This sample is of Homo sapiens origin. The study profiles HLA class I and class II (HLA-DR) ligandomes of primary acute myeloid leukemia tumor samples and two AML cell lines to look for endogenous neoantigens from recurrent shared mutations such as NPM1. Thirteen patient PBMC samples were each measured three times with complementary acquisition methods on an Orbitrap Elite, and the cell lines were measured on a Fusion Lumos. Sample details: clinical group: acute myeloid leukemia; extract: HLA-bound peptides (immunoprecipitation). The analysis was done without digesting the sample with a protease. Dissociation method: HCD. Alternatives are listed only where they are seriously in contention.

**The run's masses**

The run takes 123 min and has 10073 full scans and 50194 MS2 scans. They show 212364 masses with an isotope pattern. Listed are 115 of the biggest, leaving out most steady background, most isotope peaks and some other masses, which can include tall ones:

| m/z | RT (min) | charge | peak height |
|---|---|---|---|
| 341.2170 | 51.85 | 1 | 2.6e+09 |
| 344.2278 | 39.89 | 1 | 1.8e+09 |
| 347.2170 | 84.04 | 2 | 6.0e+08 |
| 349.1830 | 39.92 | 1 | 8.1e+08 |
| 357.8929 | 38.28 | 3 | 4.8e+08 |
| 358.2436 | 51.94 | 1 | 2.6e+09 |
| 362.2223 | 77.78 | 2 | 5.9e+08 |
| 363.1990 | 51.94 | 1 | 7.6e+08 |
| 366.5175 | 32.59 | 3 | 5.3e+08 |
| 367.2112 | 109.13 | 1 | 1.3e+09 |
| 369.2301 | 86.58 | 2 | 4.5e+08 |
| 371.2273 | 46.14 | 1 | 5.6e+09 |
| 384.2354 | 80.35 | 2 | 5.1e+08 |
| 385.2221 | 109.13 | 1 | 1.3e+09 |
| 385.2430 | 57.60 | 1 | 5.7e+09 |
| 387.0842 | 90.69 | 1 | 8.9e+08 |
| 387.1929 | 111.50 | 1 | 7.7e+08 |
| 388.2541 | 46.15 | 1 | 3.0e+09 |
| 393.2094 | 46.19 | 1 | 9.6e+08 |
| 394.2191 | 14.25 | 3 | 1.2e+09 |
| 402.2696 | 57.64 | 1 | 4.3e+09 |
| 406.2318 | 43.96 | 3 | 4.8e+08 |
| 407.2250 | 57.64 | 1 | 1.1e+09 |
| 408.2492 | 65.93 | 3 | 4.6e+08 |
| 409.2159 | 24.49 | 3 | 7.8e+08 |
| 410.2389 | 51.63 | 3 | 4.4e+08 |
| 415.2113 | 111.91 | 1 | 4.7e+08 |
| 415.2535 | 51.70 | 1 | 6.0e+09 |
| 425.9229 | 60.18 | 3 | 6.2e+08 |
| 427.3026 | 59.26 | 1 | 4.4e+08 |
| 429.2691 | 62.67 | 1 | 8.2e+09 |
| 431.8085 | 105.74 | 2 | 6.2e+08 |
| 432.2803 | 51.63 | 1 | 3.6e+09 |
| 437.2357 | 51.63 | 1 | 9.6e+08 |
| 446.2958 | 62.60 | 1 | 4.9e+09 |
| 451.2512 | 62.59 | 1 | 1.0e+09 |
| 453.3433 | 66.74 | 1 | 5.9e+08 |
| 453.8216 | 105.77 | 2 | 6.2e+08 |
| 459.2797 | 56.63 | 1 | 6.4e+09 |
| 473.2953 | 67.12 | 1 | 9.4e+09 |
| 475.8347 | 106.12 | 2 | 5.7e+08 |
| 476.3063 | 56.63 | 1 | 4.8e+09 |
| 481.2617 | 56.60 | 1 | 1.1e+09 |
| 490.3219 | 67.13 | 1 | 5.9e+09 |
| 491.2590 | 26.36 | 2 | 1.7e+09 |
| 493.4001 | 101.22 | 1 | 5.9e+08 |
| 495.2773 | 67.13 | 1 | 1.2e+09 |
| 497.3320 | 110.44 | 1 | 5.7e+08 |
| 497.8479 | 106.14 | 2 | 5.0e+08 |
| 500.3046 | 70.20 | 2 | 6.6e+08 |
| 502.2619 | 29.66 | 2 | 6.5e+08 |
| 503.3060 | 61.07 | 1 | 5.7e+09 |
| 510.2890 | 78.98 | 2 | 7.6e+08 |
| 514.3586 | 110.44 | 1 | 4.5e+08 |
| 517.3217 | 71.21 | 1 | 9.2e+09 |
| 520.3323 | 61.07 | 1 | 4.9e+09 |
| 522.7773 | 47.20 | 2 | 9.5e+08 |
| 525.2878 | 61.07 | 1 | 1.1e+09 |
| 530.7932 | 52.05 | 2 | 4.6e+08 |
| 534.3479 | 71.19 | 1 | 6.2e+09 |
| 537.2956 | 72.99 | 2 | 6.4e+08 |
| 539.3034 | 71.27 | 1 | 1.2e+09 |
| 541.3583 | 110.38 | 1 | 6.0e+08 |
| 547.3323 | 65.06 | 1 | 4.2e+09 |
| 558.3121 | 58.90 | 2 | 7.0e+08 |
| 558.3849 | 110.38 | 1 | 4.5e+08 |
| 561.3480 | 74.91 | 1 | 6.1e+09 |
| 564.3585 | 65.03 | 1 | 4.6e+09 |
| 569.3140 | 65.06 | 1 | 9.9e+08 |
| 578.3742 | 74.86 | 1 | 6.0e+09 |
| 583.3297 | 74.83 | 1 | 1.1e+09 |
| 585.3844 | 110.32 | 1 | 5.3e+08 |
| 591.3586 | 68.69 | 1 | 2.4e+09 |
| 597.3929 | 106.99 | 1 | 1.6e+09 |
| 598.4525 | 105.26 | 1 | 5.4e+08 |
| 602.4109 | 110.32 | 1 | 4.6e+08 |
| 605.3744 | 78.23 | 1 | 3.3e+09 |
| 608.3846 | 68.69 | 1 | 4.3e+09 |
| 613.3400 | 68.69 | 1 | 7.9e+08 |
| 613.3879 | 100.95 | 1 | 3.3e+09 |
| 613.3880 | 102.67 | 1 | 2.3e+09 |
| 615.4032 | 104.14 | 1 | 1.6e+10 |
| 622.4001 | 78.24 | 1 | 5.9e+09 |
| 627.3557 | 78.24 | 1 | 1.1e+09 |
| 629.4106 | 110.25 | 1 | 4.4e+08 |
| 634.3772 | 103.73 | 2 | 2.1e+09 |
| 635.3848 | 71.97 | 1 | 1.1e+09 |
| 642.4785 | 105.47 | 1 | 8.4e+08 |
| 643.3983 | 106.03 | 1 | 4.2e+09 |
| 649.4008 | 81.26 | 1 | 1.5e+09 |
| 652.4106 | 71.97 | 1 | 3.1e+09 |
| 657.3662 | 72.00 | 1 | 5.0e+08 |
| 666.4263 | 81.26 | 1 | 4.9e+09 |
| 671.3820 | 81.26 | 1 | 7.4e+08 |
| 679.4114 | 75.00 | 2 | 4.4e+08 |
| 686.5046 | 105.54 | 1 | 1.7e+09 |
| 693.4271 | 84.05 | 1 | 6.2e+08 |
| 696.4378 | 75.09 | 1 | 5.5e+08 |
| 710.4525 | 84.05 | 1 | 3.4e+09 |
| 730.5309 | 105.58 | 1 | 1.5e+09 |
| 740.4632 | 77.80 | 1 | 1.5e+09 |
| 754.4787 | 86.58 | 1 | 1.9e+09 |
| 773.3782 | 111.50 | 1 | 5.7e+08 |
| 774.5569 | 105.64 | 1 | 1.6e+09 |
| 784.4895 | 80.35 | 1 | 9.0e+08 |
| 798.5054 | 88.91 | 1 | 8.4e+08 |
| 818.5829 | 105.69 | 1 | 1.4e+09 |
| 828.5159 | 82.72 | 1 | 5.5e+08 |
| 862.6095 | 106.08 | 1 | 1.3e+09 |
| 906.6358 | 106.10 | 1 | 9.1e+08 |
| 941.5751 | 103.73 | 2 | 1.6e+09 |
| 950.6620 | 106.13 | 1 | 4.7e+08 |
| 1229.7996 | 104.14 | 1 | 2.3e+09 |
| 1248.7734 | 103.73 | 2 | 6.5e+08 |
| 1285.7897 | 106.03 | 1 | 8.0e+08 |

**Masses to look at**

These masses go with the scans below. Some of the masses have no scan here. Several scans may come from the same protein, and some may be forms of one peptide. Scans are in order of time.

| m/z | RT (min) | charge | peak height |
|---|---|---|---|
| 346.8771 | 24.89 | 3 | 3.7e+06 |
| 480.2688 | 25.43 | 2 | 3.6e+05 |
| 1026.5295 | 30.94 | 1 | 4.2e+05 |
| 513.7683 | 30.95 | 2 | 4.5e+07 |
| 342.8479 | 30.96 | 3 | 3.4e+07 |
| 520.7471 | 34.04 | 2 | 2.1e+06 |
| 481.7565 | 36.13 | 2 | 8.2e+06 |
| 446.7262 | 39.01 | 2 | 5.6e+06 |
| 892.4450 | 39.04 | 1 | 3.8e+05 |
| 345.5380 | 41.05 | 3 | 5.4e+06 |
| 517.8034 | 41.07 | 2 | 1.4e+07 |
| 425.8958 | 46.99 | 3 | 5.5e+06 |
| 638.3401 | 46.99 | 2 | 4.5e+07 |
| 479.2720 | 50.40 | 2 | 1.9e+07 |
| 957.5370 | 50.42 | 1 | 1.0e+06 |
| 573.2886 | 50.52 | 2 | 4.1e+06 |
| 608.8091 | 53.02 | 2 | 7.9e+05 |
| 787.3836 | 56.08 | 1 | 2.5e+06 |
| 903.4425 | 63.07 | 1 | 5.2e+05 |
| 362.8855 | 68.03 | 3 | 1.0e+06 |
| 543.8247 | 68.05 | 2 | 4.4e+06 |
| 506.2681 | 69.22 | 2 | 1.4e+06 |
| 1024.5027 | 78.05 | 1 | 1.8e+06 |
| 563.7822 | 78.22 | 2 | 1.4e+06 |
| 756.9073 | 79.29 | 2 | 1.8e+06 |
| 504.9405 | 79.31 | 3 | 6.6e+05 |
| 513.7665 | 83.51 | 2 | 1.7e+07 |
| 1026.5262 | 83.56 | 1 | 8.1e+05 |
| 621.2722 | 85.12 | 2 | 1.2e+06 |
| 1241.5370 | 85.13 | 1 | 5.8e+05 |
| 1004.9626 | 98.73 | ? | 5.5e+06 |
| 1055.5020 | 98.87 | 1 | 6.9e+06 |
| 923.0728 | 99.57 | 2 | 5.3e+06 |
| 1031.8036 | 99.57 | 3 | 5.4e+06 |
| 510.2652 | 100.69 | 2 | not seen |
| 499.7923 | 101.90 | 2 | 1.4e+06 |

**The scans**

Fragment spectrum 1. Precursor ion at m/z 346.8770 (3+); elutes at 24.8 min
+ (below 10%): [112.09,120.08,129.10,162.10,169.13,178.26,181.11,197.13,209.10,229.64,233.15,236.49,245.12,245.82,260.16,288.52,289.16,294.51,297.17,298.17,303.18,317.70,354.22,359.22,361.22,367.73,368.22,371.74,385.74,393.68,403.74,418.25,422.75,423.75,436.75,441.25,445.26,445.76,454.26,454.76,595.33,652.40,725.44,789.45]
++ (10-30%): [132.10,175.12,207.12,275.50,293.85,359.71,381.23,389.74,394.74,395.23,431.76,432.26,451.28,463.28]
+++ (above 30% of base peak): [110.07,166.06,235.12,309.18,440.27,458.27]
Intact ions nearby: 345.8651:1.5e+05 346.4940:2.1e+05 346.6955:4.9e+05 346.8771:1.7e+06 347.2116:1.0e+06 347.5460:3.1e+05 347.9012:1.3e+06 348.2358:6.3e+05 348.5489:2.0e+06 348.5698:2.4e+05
Ranked matches: {"HARLRTATL": "95%"}
Protein: 26S proteasome non-ATPase regulatory subunit 3 (PSMD3, O43242)
Peak annotations: 132.10 -> y1 | 233.15 -> y2 | 451.28 -> y8^2 | 209.10 -> b2 | 317.70 -> b5^2 | 368.22 -> b6^2 | 403.74 -> b7^2 | 454.26 -> b8^2 | 309.18 -> b5-17^2 | 359.22 -> b6-18^2 | 359.71 -> b6-17^2 | 789.45 -> b7-17 | 394.74 -> b7-18^2 | 395.23 -> b7-17^2 | 445.26 -> b8-18^2 | 445.76 -> b8-17^2 | 181.11 -> a2 | 110.07 -> immonium H | 112.09 -> immonium R-17

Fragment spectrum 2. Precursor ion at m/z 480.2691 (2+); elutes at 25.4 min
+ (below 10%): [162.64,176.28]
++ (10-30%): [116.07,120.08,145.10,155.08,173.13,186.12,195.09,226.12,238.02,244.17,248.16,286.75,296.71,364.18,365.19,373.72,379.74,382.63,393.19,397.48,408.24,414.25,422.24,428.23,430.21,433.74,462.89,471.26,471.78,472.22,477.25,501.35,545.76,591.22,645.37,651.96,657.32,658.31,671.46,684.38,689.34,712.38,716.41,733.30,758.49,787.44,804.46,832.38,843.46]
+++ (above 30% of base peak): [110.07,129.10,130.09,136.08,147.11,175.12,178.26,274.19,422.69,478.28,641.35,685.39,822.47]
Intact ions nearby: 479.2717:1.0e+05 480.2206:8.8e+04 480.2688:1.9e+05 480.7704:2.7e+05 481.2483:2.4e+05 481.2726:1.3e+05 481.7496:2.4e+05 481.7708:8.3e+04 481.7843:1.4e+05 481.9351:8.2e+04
Ranked matches: {"HGAVIYATK": "99%"}
Protein: DNA-directed RNA polymerase I subunit RPA1 (POLR1A, O95602)
Peak annotations: 147.11 -> y1 | 248.16 -> y2 | 822.47 -> y8 | 195.09 -> b2 | 365.19 -> b4 | 478.28 -> b5 | 641.35 -> b6 | 712.38 -> b7 | 129.10 -> y1-18 | 130.09 -> y1-17 | 804.46 -> y8-18 | 684.38 -> a7 | 471.26 -> prec-18^2 | 110.07 -> immonium H | 136.08 -> immonium Y

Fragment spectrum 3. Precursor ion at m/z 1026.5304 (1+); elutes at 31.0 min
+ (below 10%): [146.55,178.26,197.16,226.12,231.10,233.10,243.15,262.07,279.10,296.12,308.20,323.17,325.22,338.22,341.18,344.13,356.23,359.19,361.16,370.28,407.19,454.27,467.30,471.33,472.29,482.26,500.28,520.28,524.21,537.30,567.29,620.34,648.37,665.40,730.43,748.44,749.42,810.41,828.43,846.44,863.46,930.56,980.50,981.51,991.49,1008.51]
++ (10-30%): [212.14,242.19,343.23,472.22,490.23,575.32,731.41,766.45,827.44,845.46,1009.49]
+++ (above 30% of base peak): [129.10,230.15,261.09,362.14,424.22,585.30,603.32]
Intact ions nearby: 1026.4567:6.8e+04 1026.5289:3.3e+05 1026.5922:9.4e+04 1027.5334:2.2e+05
Ranked matches: {"METKIKNY": "99%"}
Protein: Cytochrome c oxidase subunit 6B1 (COX6B1, P14854)
Peak annotations: 296.12 -> y2 | 424.22 -> y3 | 537.30 -> y4 | 665.40 -> y5 | 766.45 -> y6 | 261.09 -> b2 | 362.14 -> b3 | 490.23 -> b4 | 603.32 -> b5 | 731.41 -> b6 | 845.46 -> b7 | 520.28 -> y4-17 | 648.37 -> y5-17 | 749.42 -> y6-17 | 472.22 -> b4-18 | 585.30 -> b5-18 | 827.44 -> b7-18 | 828.43 -> b7-17 | 233.10 -> a2 | 575.32 -> a5 | 1009.49 -> prec-17 | 212.14 -> int(TK-18) | 230.15 -> int(TK) | 231.10 -> int(ET) | 242.19 -> int(KI) | 243.15 -> int(KN) | 325.22 -> int(TKI-18) | 341.18 -> int(ETK-18) | 343.23 -> int(TKI) | 356.23 -> int(IKN) | 359.19 -> int(ETK) | 370.28 -> int(KIK) | 471.33 -> int(TKIK)

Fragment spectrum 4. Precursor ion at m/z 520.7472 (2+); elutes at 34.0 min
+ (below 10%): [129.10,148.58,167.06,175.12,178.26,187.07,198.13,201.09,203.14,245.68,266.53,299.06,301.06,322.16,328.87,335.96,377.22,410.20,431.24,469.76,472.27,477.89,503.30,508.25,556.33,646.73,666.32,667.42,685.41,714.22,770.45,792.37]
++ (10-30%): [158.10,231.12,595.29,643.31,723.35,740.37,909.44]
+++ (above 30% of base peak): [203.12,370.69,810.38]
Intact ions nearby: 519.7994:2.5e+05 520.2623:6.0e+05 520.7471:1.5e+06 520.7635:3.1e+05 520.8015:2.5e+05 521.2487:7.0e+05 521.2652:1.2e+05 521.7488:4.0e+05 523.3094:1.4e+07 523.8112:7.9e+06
Ranked matches: {"MVSGASMTTR": "99%"}
Protein: DNA-directed RNA polymerase I subunit RPA1 (POLR1A, O95602)
Peak annotations: 175.12 -> y1 | 377.22 -> y3 | 508.25 -> y4 | 595.29 -> y5 | 666.32 -> y6 | 723.35 -> y7 | 810.38 -> y8 | 909.44 -> y9 | 231.12 -> b2 | 792.37 -> y8-18 | 203.12 -> a2

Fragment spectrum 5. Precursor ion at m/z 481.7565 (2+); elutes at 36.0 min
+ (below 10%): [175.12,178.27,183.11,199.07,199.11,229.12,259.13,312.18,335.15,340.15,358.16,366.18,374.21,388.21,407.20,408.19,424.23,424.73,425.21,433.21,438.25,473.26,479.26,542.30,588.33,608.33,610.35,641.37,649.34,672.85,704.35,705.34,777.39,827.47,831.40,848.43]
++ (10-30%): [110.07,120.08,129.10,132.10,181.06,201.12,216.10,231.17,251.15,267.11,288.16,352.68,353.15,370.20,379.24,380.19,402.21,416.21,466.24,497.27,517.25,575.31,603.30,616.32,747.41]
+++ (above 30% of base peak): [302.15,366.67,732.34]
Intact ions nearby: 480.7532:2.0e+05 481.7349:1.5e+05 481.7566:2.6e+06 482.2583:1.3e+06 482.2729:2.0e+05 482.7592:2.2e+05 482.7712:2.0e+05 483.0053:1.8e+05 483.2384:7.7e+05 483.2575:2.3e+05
Ranked matches: {"SQHLHEVL": "99%"}
Protein: DNA-directed RNA polymerase I subunit RPA1 (POLR1A, O95602)
Peak annotations: 132.10 -> y1 | 231.17 -> y2 | 497.27 -> y4 | 610.35 -> y5 | 747.41 -> y6 | 374.21 -> y6^2 | 438.25 -> y7^2 | 216.10 -> b2 | 353.15 -> b3 | 466.24 -> b4 | 603.30 -> b5 | 302.15 -> b5^2 | 732.34 -> b6 | 366.67 -> b6^2 | 831.40 -> b7 | 416.21 -> b7^2 | 479.26 -> y4-18 | 199.07 -> b2-17 | 335.15 -> b3-18 | 358.16 -> b6-17^2 | 407.20 -> b7-18^2 | 575.31 -> a5 | 704.35 -> a6 | 201.12 -> int(EV-28) | 229.12 -> int(EV) | 251.15 -> int(HL) | 267.11 -> int(HE) | 366.18 -> int(HEV) | 380.19 -> int(LHE) | 388.21 -> int(HLH) | 517.25 -> int(HLHE) | 110.07 -> immonium H

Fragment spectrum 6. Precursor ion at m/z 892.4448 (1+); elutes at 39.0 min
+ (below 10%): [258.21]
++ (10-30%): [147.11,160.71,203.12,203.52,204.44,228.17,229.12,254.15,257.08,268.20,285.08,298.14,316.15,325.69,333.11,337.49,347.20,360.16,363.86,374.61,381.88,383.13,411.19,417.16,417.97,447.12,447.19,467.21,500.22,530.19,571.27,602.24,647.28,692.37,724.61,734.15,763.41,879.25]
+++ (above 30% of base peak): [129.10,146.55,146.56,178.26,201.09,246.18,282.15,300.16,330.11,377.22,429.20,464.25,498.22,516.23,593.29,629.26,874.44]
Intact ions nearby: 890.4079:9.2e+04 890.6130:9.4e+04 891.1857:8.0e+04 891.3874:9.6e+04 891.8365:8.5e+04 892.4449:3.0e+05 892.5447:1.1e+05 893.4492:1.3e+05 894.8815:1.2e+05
Ranked matches: {"EAVESMVK": "99%"}
Protein: Protein FAM136A (FAM136A, Q96C01)
Peak annotations: 147.11 -> y1 | 246.18 -> y2 | 377.22 -> y3 | 464.25 -> y4 | 593.29 -> y5 | 692.37 -> y6 | 763.41 -> y7 | 201.09 -> b2 | 300.16 -> b3 | 429.20 -> b4 | 516.23 -> b5 | 129.10 -> y1-18 | 228.17 -> y2-18 | 411.19 -> b4-18 | 498.22 -> b5-18 | 629.26 -> b6-18 | 874.44 -> prec-18 | 229.12 -> int(VE) | 298.14 -> int(VES-18) | 316.15 -> int(VES) | 447.19 -> int(VESM)

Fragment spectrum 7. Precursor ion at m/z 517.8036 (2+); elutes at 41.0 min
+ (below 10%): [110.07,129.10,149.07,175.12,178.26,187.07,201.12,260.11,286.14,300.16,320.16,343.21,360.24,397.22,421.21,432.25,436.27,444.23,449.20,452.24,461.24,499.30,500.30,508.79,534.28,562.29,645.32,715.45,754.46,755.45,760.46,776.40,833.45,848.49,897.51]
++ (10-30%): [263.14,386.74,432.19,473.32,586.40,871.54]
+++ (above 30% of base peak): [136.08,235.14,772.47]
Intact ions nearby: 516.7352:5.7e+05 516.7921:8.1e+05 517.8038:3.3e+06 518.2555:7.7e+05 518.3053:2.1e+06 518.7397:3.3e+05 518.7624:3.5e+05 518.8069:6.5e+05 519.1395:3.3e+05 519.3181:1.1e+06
Ranked matches: {"YVGEIIGKR": "99%"}
Protein: ATP synthase F(0) complex subunit g, mitochondrial (ATP5MG, O75964)
Peak annotations: 175.12 -> y1 | 360.24 -> y3 | 473.32 -> y4 | 586.40 -> y5 | 715.45 -> y6 | 772.47 -> y7 | 386.74 -> y7^2 | 871.54 -> y8 | 436.27 -> y8^2 | 263.14 -> b2 | 320.16 -> b3 | 449.20 -> b4 | 562.29 -> b5 | 343.21 -> y3-17 | 754.46 -> y7-18 | 755.45 -> y7-17 | 235.14 -> a2 | 421.21 -> a4 | 187.07 -> int(GE) | 286.14 -> int(VGE) | 300.16 -> int(GEI) | 136.08 -> immonium Y

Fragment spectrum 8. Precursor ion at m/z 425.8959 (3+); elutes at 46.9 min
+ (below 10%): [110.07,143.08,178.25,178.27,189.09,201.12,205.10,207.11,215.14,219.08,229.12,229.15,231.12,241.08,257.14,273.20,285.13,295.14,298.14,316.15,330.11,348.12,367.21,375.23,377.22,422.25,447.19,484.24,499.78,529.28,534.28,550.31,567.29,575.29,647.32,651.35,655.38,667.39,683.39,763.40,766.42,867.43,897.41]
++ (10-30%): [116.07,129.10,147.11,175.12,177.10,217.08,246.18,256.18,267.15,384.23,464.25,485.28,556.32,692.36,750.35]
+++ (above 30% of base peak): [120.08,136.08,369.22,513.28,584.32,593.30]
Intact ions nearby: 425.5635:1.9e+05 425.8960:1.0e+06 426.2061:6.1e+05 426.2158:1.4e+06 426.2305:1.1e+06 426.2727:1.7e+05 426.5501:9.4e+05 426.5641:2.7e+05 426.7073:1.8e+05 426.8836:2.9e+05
Relative to scan 6, the neutral mass is about 383.23 Da heavier. Recurring here: that scan's y1, y2, y3, y4, y5, y6 and y7. Shifted by that mass: scan 6's b2 to 584.32 (b5 here), b3 to 683.39 (b6 here).
Ranked matches: {"RVQEAVESMVK": "99%"}
Protein: Protein FAM136A (FAM136A, Q96C01)
Peak annotations: 147.11 -> y1 | 246.18 -> y2 | 377.22 -> y3 | 464.25 -> y4 | 593.30 -> y5 | 692.36 -> y6 | 763.40 -> y7 | 256.18 -> b2 | 384.23 -> b3 | 513.28 -> b4 | 257.14 -> b4^2 | 584.32 -> b5 | 683.39 -> b6 | 129.10 -> y1-18 | 229.15 -> y2-17 | 575.29 -> y5-18 | 120.08 -> b2-17^2 | 367.21 -> b3-17 | 567.29 -> b5-17 | 485.28 -> a4 | 556.32 -> a5 | 655.38 -> a6 | 189.09 -> int(ES-28) | 201.12 -> int(VE-28) | 217.08 -> int(ES) | 219.08 -> int(SM) | 229.12 -> int(VE) | 298.14 -> int(VES-18) | 316.15 -> int(VES) | 330.11 -> int(ESM-18) | 348.12 -> int(ESM) | 447.19 -> int(VESM)

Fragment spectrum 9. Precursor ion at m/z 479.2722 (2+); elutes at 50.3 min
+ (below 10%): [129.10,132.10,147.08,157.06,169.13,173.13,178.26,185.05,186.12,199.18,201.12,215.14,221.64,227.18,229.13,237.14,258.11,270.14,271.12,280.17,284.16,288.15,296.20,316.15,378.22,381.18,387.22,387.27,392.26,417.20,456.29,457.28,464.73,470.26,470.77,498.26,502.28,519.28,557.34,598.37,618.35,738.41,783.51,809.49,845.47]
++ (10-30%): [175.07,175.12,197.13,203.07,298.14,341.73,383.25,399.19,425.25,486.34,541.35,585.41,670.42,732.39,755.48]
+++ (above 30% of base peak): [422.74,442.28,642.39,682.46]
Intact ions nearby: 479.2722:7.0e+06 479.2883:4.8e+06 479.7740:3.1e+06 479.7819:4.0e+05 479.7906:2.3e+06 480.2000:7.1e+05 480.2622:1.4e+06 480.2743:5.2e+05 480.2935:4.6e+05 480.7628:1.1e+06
Ranked matches: {"DSITVPVAR": "99%"}
Protein: AP-3 complex subunit beta-1 (AP3B1, O00203)
Peak annotations: 175.12 -> y1 | 442.28 -> y4 | 221.64 -> y4^2 | 541.35 -> y5 | 642.39 -> y6 | 755.48 -> y7 | 203.07 -> b2 | 316.15 -> b3 | 417.20 -> b4 | 229.13 -> y2-17 | 425.25 -> y4-17 | 185.05 -> b2-18 | 298.14 -> b3-18 | 399.19 -> b4-18 | 498.26 -> b5-18 | 175.07 -> a2 | 470.26 -> prec-18^2 | 169.13 -> int(VP-28) | 173.13 -> int(SI-28) | 197.13 -> int(VP) | 201.12 -> int(SI) | 215.14 -> int(IT) | 296.20 -> int(VPV)

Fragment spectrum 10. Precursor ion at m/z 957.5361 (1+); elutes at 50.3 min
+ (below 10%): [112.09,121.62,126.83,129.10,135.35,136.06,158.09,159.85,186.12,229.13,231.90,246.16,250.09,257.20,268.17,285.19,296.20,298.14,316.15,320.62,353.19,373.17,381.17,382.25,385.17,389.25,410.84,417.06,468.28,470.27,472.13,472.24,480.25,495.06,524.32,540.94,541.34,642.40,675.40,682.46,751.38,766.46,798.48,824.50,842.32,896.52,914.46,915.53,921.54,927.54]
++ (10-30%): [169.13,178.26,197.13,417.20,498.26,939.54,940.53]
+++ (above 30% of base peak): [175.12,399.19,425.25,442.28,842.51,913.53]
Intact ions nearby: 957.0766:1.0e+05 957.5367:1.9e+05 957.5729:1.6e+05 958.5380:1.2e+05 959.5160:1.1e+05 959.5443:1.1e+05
Same neutral mass as scan 9, at another charge and at about the same time. Shared peaks include that scan's b3, b4, y1, y4, y5 and y6.
Ranked matches: {"DSITVPVAR": "99%"}
Protein: AP-3 complex subunit beta-1 (AP3B1, O00203)
Peak annotations: 175.12 -> y1 | 246.16 -> y2 | 442.28 -> y4 | 541.34 -> y5 | 642.40 -> y6 | 842.51 -> y8 | 316.15 -> b3 | 417.20 -> b4 | 425.25 -> y4-17 | 524.32 -> y5-17 | 824.50 -> y8-18 | 399.19 -> b4-18 | 498.26 -> b5-18 | 169.13 -> int(VP-28) | 197.13 -> int(VP) | 268.17 -> int(PVA) | 296.20 -> int(VPV) | 112.09 -> immonium R-17

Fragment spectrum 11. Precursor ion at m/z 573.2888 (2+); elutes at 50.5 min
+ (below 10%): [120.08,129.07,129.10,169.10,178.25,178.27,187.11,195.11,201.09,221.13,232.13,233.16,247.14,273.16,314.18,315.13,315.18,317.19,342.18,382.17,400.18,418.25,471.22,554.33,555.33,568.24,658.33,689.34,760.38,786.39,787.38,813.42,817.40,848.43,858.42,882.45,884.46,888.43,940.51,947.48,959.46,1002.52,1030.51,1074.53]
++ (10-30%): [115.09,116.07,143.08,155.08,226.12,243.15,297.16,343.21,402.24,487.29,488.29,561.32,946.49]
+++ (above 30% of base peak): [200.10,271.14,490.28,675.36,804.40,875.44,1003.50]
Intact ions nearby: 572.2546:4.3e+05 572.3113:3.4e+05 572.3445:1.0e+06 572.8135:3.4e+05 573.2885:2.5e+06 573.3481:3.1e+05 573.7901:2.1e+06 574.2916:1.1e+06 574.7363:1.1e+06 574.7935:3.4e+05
Ranked matches: {"AAGAAENAFRAP": "99%"}
Protein: Secretory carrier-associated membrane protein 3 (SCAMP3, O14828)
Peak annotations: 116.07 -> y1 | 187.11 -> y2 | 343.21 -> y3 | 490.28 -> y4 | 561.32 -> y5 | 675.36 -> y6 | 804.40 -> y7 | 875.44 -> y8 | 1003.50 -> y10 | 1074.53 -> y11 | 143.08 -> b2 | 200.10 -> b3 | 271.14 -> b4 | 342.18 -> b5 | 471.22 -> b6 | 959.46 -> b10 | 1030.51 -> b11 | 169.10 -> y2-18 | 658.33 -> y6-17 | 786.39 -> y7-18 | 787.38 -> y7-17 | 568.24 -> b7-17 | 115.09 -> a2 | 243.15 -> a4 | 314.18 -> a5 | 1002.52 -> a11 | 129.07 -> int(AG) | 201.09 -> int(AE) | 315.13 -> int(AEN) | 120.08 -> immonium F

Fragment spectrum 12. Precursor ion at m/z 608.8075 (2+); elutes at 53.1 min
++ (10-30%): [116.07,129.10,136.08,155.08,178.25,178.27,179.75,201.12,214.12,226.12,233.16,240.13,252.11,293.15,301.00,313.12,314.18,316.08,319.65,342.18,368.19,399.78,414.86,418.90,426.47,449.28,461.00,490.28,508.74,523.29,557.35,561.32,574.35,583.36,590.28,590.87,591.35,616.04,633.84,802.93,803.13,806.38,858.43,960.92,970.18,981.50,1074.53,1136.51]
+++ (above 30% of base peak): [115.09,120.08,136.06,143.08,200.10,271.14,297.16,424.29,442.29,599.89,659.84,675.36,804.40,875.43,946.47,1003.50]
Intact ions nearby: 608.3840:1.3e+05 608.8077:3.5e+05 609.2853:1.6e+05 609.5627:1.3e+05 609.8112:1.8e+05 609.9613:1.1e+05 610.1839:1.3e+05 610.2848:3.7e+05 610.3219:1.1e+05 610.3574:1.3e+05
Against scan 11, this peptide measures about 71.04 Da heavier. The peaks in common include scan 11's b2, y1, y4, y6, y7, y8, y10 and y11. Shifted by that mass: that scan's b3 to 271.14 (b4 here), b4 to 342.18 (b5 here).
Ranked matches: {"AAAGAAENAFRAP": "99%"}
Protein: Secretory carrier-associated membrane protein 3 (SCAMP3, O14828)
Peak annotations: 116.07 -> y1 | 490.28 -> y4 | 675.36 -> y6 | 804.40 -> y7 | 875.43 -> y8 | 946.47 -> y9 | 1003.50 -> y10 | 1074.53 -> y11 | 143.08 -> b2 | 214.12 -> b3 | 271.14 -> b4 | 342.18 -> b5 | 115.09 -> a2 | 314.18 -> a5 | 200.10 -> int(AAG) | 120.08 -> immonium F

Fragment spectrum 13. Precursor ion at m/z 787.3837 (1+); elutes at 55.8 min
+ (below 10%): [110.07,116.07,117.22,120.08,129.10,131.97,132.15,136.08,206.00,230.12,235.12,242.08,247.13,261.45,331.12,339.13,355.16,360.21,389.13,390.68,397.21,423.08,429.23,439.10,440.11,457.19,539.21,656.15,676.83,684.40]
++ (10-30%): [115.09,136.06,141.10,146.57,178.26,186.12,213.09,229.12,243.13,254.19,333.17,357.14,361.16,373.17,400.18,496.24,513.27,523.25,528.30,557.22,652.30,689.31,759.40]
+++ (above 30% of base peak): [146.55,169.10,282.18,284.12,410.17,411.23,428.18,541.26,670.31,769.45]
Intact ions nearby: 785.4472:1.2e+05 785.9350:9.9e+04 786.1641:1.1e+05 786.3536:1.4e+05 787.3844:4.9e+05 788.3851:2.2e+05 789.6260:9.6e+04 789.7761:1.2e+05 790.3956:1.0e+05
Ranked matches: {"GSDPAIEV": "90%"}
Protein: Galactosylgalactosylxylosylprotein 3-beta-glucuronosyltransferase 3 (B3GAT3, O94766)
Peak annotations: 247.13 -> y2 | 360.21 -> y3 | 528.30 -> y5 | 357.14 -> b4 | 428.18 -> b5 | 541.26 -> b6 | 670.31 -> b7 | 229.12 -> y2-18 | 339.13 -> b4-18 | 410.17 -> b5-18 | 523.25 -> b6-18 | 652.30 -> b7-18 | 400.18 -> a5 | 513.27 -> a6 | 282.18 -> int(PAI) | 284.12 -> int(DPA) | 397.21 -> int(DPAI) | 411.23 -> int(PAIE)

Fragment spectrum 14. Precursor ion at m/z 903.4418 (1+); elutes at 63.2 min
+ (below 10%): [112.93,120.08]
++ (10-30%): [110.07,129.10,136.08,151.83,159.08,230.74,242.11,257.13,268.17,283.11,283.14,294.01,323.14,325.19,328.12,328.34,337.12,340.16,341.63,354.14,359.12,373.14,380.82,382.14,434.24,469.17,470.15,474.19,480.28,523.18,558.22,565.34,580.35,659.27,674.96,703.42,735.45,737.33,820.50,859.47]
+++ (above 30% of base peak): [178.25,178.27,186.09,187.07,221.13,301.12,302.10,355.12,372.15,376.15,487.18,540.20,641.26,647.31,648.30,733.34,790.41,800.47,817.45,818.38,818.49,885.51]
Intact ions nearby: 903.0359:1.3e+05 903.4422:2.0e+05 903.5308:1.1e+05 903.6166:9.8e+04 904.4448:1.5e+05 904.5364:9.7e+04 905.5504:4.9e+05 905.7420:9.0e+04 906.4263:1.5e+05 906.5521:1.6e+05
Ranked matches: {"DADGQATLL": "90%"}
Protein: 26S proteasome non-ATPase regulatory subunit 3 (PSMD3, O43242)
Peak annotations: 187.07 -> b2 | 302.10 -> b3 | 359.12 -> b4 | 487.18 -> b5 | 558.22 -> b6 | 659.27 -> b7 | 469.17 -> b5-18 | 470.15 -> b5-17 | 540.20 -> b6-18 | 641.26 -> b7-18 | 159.08 -> a2

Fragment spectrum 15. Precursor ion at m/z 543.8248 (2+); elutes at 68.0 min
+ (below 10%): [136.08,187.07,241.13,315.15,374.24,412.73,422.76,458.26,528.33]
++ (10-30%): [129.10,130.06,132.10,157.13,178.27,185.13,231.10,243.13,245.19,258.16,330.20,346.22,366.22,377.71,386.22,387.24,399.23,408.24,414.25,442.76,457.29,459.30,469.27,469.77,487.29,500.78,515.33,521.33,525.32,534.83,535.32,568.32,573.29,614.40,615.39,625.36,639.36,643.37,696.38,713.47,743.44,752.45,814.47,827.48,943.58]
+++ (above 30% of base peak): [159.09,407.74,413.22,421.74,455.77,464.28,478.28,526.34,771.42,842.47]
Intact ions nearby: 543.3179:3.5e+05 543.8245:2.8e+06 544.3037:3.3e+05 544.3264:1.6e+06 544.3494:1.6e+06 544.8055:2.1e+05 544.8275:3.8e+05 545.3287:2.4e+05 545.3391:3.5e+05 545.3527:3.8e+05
Ranked matches: {"TRAKWQALL": "99%"}
Protein: Interleukin-17 receptor A (IL17RA, Q96F46)
Peak annotations: 132.10 -> y1 | 245.19 -> y2 | 258.16 -> b2 | 457.29 -> b4 | 643.37 -> b5 | 771.42 -> b6 | 386.22 -> b6^2 | 842.47 -> b7 | 421.74 -> b7^2 | 478.28 -> b8^2 | 241.13 -> b2-17 | 625.36 -> b5-18 | 377.71 -> b6-17^2 | 412.73 -> b7-18^2 | 413.22 -> b7-17^2 | 469.27 -> b8-18^2 | 469.77 -> b8-17^2 | 814.47 -> a7 | 534.83 -> prec-18^2 | 535.32 -> prec-17^2 | 159.09 -> immonium W

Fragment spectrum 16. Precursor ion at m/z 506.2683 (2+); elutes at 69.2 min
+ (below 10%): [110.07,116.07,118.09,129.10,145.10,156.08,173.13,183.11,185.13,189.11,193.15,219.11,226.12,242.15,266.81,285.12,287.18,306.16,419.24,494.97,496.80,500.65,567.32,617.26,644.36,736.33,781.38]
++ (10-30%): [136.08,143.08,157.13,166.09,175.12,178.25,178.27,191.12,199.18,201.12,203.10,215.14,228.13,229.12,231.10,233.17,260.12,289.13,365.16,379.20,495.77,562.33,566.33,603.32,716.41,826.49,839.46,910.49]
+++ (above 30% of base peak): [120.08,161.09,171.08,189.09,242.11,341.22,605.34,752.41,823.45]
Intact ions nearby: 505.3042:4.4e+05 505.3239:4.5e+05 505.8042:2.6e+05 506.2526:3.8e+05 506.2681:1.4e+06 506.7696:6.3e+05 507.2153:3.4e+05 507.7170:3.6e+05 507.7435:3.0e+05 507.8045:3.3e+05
Ranked matches: {"TSAFVSIMR": "99%"}
Protein: Mitochondrial tRNA methylthiotransferase CDK5RAP1 (CDK5RAP1, Q96SZ6)
Peak annotations: 175.12 -> y1 | 306.16 -> y2 | 419.24 -> y3 | 605.34 -> y5 | 752.41 -> y6 | 823.45 -> y7 | 910.49 -> y8 | 189.09 -> b2 | 260.12 -> b3 | 289.13 -> y2-17 | 171.08 -> b2-18 | 242.11 -> b3-18 | 161.09 -> a2 | 173.13 -> int(SI-28) | 183.11 -> int(SI-18) | 191.12 -> int(AF-28) | 201.12 -> int(SI) | 219.11 -> int(AF) | 120.08 -> immonium F

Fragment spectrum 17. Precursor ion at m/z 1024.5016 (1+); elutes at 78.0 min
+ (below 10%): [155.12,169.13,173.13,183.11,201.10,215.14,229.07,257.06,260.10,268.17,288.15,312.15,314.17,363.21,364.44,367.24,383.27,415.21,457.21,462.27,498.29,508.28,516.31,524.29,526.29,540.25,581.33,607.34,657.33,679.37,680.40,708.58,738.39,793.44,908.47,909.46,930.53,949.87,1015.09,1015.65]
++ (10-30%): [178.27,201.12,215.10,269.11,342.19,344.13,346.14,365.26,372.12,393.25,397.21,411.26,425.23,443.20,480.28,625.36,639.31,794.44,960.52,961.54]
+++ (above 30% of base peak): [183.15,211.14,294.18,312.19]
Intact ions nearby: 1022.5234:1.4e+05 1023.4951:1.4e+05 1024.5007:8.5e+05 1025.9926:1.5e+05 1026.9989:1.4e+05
Ranked matches: {"VDMPITVSY": "90%"}
Protein: Transcriptional regulator QRICH1 (QRICH1, Q2TAL8)
Peak annotations: 269.11 -> y2 | 679.37 -> y6 | 215.10 -> b2 | 346.14 -> b3 | 443.20 -> b4 | 657.33 -> b6 | 639.31 -> b6-18 | 738.39 -> b7-18

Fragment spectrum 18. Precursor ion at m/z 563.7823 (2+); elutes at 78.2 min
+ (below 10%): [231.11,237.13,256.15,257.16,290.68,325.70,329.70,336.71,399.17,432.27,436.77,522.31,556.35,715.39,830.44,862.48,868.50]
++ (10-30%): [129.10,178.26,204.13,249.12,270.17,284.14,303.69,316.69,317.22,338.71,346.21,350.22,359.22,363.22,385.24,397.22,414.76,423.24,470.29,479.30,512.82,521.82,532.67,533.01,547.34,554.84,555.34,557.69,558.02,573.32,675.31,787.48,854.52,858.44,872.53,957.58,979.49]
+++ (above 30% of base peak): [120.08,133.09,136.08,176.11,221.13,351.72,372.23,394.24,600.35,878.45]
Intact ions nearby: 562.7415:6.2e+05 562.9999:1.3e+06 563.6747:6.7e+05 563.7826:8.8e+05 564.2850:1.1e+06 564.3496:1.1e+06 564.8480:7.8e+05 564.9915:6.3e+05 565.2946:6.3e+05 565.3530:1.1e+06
Ranked matches: {"FTYDPWIGK": "99%"}
Protein: Diamine acetyltransferase 1 (SAT1, P21673)
Peak annotations: 204.13 -> y2 | 317.22 -> y3 | 600.35 -> y5 | 715.39 -> y6 | 878.45 -> y7 | 979.49 -> y8 | 249.12 -> b2 | 129.10 -> y1-18 | 231.11 -> b2-18 | 221.13 -> a2 | 397.22 -> int(PWI) | 399.17 -> int(DPW) | 120.08 -> immonium F | 136.08 -> immonium Y

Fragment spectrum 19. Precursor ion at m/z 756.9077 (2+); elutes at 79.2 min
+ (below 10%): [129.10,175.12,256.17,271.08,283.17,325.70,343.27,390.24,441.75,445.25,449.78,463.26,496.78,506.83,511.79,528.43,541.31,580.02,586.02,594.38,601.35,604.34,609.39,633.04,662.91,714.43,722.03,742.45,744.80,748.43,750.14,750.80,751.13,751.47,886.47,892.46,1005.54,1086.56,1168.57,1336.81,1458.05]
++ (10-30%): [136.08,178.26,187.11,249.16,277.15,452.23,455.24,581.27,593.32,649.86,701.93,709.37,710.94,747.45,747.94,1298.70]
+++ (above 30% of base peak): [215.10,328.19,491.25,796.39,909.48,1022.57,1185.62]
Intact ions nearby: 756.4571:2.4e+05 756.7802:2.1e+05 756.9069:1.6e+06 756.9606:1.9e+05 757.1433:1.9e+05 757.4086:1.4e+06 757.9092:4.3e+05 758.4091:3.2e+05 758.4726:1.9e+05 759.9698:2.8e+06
Ranked matches: {"DVIYILSKEYNR": "99%"}
Protein: Src kinase-associated phosphoprotein 2 (SKAP2, O75563)
Peak annotations: 175.12 -> y1 | 452.23 -> y3 | 581.27 -> y4 | 709.37 -> y5 | 796.39 -> y6 | 909.48 -> y7 | 455.24 -> y7^2 | 1022.57 -> y8 | 511.79 -> y8^2 | 1185.62 -> y9 | 593.32 -> y9^2 | 1298.70 -> y10 | 649.86 -> y10^2 | 215.10 -> b2 | 328.19 -> b3 | 491.25 -> b4 | 604.34 -> b5 | 892.46 -> y7-17 | 1005.54 -> y8-17 | 187.11 -> a2 | 249.16 -> int(IY-28) | 277.15 -> int(IY) | 390.24 -> int(IYI) | 136.08 -> immonium Y

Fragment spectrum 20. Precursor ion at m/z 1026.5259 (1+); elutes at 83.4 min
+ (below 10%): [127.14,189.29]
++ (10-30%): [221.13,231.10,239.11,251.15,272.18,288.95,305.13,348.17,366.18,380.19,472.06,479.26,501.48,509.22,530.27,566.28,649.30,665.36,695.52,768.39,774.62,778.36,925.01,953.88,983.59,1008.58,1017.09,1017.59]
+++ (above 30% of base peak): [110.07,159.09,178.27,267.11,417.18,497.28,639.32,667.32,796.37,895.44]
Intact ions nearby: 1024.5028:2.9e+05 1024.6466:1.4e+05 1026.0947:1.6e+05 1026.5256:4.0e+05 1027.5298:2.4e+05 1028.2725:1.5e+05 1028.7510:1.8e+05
Ranked matches: {"TEWLHEVL": "99%"}
Protein: Transcriptional regulator QRICH1 (QRICH1, Q2TAL8)
Peak annotations: 497.28 -> y4 | 231.10 -> b2 | 417.18 -> b3 | 530.27 -> b4 | 667.32 -> b5 | 796.37 -> b6 | 895.44 -> b7 | 479.26 -> y4-18 | 649.30 -> b5-18 | 778.36 -> b6-18 | 239.11 -> int(HE-28) | 251.15 -> int(LH) | 267.11 -> int(HE) | 348.17 -> int(HEV-18) | 366.18 -> int(HEV) | 380.19 -> int(LHE) | 566.28 -> int(EWLH) | 110.07 -> immonium H | 159.09 -> immonium W

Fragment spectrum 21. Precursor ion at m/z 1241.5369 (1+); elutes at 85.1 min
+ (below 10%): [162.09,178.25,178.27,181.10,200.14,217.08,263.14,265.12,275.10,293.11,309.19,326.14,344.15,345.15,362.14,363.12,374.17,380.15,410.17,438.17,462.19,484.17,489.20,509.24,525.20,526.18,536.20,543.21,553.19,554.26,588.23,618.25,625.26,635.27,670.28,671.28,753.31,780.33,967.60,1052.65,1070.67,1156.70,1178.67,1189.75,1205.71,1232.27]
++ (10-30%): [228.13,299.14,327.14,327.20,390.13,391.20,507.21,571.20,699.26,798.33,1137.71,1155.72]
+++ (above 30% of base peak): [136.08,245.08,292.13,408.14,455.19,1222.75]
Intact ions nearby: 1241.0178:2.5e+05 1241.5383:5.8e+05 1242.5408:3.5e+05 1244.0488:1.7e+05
Ranked matches: {"DEYYQVVYY": "99%"}
Protein: Uncharacterized protein C1orf54 (C1orf54, Q8WWF1)
Peak annotations: 345.15 -> y2 | 245.08 -> b2 | 408.14 -> b3 | 571.20 -> b4 | 699.26 -> b5 | 798.33 -> b6 | 327.14 -> y2-18 | 553.19 -> b4-18 | 217.08 -> a2 | 380.15 -> a3 | 543.21 -> a4 | 200.14 -> int(QV-28) | 228.13 -> int(QV) | 263.14 -> int(VY) | 265.12 -> int(EY-28) | 275.10 -> int(EY-18) | 292.13 -> int(YQ) | 293.11 -> int(EY) | 327.20 -> int(QVV) | 391.20 -> int(YQV) | 455.19 -> int(YYQ) | 136.08 -> immonium Y

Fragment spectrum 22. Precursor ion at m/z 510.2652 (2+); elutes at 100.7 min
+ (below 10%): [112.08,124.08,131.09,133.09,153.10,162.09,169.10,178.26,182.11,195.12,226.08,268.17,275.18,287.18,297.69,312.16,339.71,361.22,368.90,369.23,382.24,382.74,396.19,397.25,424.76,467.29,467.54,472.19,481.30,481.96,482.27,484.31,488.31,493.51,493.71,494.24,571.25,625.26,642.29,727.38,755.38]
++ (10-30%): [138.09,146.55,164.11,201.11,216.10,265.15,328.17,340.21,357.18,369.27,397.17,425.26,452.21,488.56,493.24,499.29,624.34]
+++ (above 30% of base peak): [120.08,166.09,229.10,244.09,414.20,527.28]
Ranked matches: {"NEIGIPMVF": "99%"}
Protein: DNA-directed RNA polymerase I subunit RPA1 (POLR1A, O95602)
Peak annotations: 166.09 -> y1 | 265.15 -> y2 | 493.24 -> y4 | 244.09 -> b2 | 357.18 -> b3 | 414.20 -> b4 | 527.28 -> b5 | 624.34 -> b6 | 755.38 -> b7 | 226.08 -> b2-18 | 397.17 -> b4-17 | 216.10 -> a2 | 499.29 -> a5 | 727.38 -> a7 | 201.11 -> int(PM-28) | 229.10 -> int(PM) | 268.17 -> int(GIP) | 328.17 -> int(PMV) | 120.08 -> immonium F

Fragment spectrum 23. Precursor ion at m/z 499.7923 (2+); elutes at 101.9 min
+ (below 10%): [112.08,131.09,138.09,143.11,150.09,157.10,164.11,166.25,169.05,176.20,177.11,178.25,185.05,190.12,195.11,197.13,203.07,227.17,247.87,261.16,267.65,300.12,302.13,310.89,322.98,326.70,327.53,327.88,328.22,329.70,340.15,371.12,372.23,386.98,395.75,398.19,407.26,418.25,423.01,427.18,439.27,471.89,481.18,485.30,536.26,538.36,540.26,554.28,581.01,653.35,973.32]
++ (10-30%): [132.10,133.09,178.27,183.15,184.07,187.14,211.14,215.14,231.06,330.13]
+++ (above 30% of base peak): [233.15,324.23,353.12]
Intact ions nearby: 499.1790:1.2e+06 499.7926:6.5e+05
Ranked matches: {"DDVPLILTL": "99%"}
Protein: Two pore channel protein 1 (TPCN1, Q9ULQ1)
Peak annotations: 132.10 -> y1 | 233.15 -> y2 | 231.06 -> b2 | 330.13 -> b3 | 427.18 -> b4 | 540.26 -> b5 | 653.35 -> b6 | 215.14 -> y2-18 | 328.22 -> y3-18 | 203.07 -> a2 | 302.13 -> a3 | 324.23 -> int(PLI) | 538.36 -> int(PLILT)

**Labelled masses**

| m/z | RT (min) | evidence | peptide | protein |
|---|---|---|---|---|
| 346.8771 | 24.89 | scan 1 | HARLRTATL | PSMD3 |
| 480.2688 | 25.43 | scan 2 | HGAVIYATK | POLR1A |
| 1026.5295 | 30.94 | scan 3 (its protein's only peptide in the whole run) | METKIKNY | COX6B1 (rests on one peptide) |
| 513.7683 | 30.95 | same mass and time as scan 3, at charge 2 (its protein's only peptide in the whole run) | METKIKNY | COX6B1 (rests on one peptide) |
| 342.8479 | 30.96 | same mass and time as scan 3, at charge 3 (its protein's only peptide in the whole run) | METKIKNY | COX6B1 (rests on one peptide) |
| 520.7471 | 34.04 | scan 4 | MVSGASMTTR | POLR1A |
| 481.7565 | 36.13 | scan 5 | SQHLHEVL | POLR1A |
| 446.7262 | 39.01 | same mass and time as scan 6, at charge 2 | EAVESMVK | FAM136A |
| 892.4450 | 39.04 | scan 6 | EAVESMVK | FAM136A |
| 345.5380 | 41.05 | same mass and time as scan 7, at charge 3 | YVGEIIGKR | ATP5MG |
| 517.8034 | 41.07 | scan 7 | YVGEIIGKR | ATP5MG |
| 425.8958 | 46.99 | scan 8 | RVQEAVESMVK | FAM136A |
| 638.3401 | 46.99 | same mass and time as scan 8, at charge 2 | RVQEAVESMVK | FAM136A |
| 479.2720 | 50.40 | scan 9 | DSITVPVAR | AP3B1 |
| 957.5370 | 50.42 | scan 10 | DSITVPVAR | AP3B1 |
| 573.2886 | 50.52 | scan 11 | AAGAAENAFRAP | SCAMP3 |
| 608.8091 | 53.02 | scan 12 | AAAGAAENAFRAP | SCAMP3 |
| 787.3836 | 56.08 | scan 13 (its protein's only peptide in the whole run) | GSDPAIEV | B3GAT3 (rests on one peptide) |
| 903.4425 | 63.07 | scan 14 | DADGQATLL | PSMD3 |
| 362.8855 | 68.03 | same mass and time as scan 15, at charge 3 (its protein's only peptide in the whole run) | TRAKWQALL | IL17RA (rests on one peptide) |
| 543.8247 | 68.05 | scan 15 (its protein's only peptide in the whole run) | TRAKWQALL | IL17RA (rests on one peptide) |
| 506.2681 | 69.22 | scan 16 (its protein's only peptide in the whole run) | TSAFVSIMR | CDK5RAP1 (rests on one peptide) |
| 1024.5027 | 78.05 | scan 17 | VDMPITVSY | QRICH1 |
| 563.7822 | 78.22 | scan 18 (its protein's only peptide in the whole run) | FTYDPWIGK | SAT1 (rests on one peptide) |
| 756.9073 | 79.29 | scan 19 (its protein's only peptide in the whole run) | DVIYILSKEYNR | SKAP2 (rests on one peptide) |
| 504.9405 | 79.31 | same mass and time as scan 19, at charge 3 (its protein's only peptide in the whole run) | DVIYILSKEYNR | SKAP2 (rests on one peptide) |
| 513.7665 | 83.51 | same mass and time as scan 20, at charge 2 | TEWLHEVL | QRICH1 |
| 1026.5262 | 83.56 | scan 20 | TEWLHEVL | QRICH1 |
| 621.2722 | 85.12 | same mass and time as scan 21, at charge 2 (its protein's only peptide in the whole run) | DEYYQVVYY | C1orf54 (rests on one peptide) |
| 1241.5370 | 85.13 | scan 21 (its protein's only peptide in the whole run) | DEYYQVVYY | C1orf54 (rests on one peptide) |
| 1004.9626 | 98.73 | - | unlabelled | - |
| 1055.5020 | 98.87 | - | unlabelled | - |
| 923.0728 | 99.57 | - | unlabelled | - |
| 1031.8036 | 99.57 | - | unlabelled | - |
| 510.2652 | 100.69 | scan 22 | NEIGIPMVF | POLR1A |
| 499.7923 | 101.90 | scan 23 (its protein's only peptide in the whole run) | DDVPLILTL | TPCN1 (rests on one peptide) |

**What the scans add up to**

- Scans 1 and 14: 2 peptides of 26S proteasome non-ATPase regulatory subunit 3 (PSMD3, O43242). These scans cover residues 232-240 and 243-251 of its 534 residues.
- Scans 2, 4, 5 and 22: 4 peptides of DNA-directed RNA polymerase I subunit RPA1 (POLR1A, O95602). These scans cover residues 454-462, 635-644, 1050-1057 and 1549-1557 of its 1720 residues.
- Scans 6 and 8: 2 peptides of Protein FAM136A (FAM136A, Q96C01). These scans cover residues 8-18 of its 138 residues.
- Scans 11 and 12: 2 peptides of Secretory carrier-associated membrane protein 3 (SCAMP3, O14828). These scans cover residues 335-347 of its 347 residues.
- Scans 17 and 20: 2 peptides of Transcriptional regulator QRICH1 (QRICH1, Q2TAL8). These scans cover residues 250-258 and 578-585 of its 776 residues.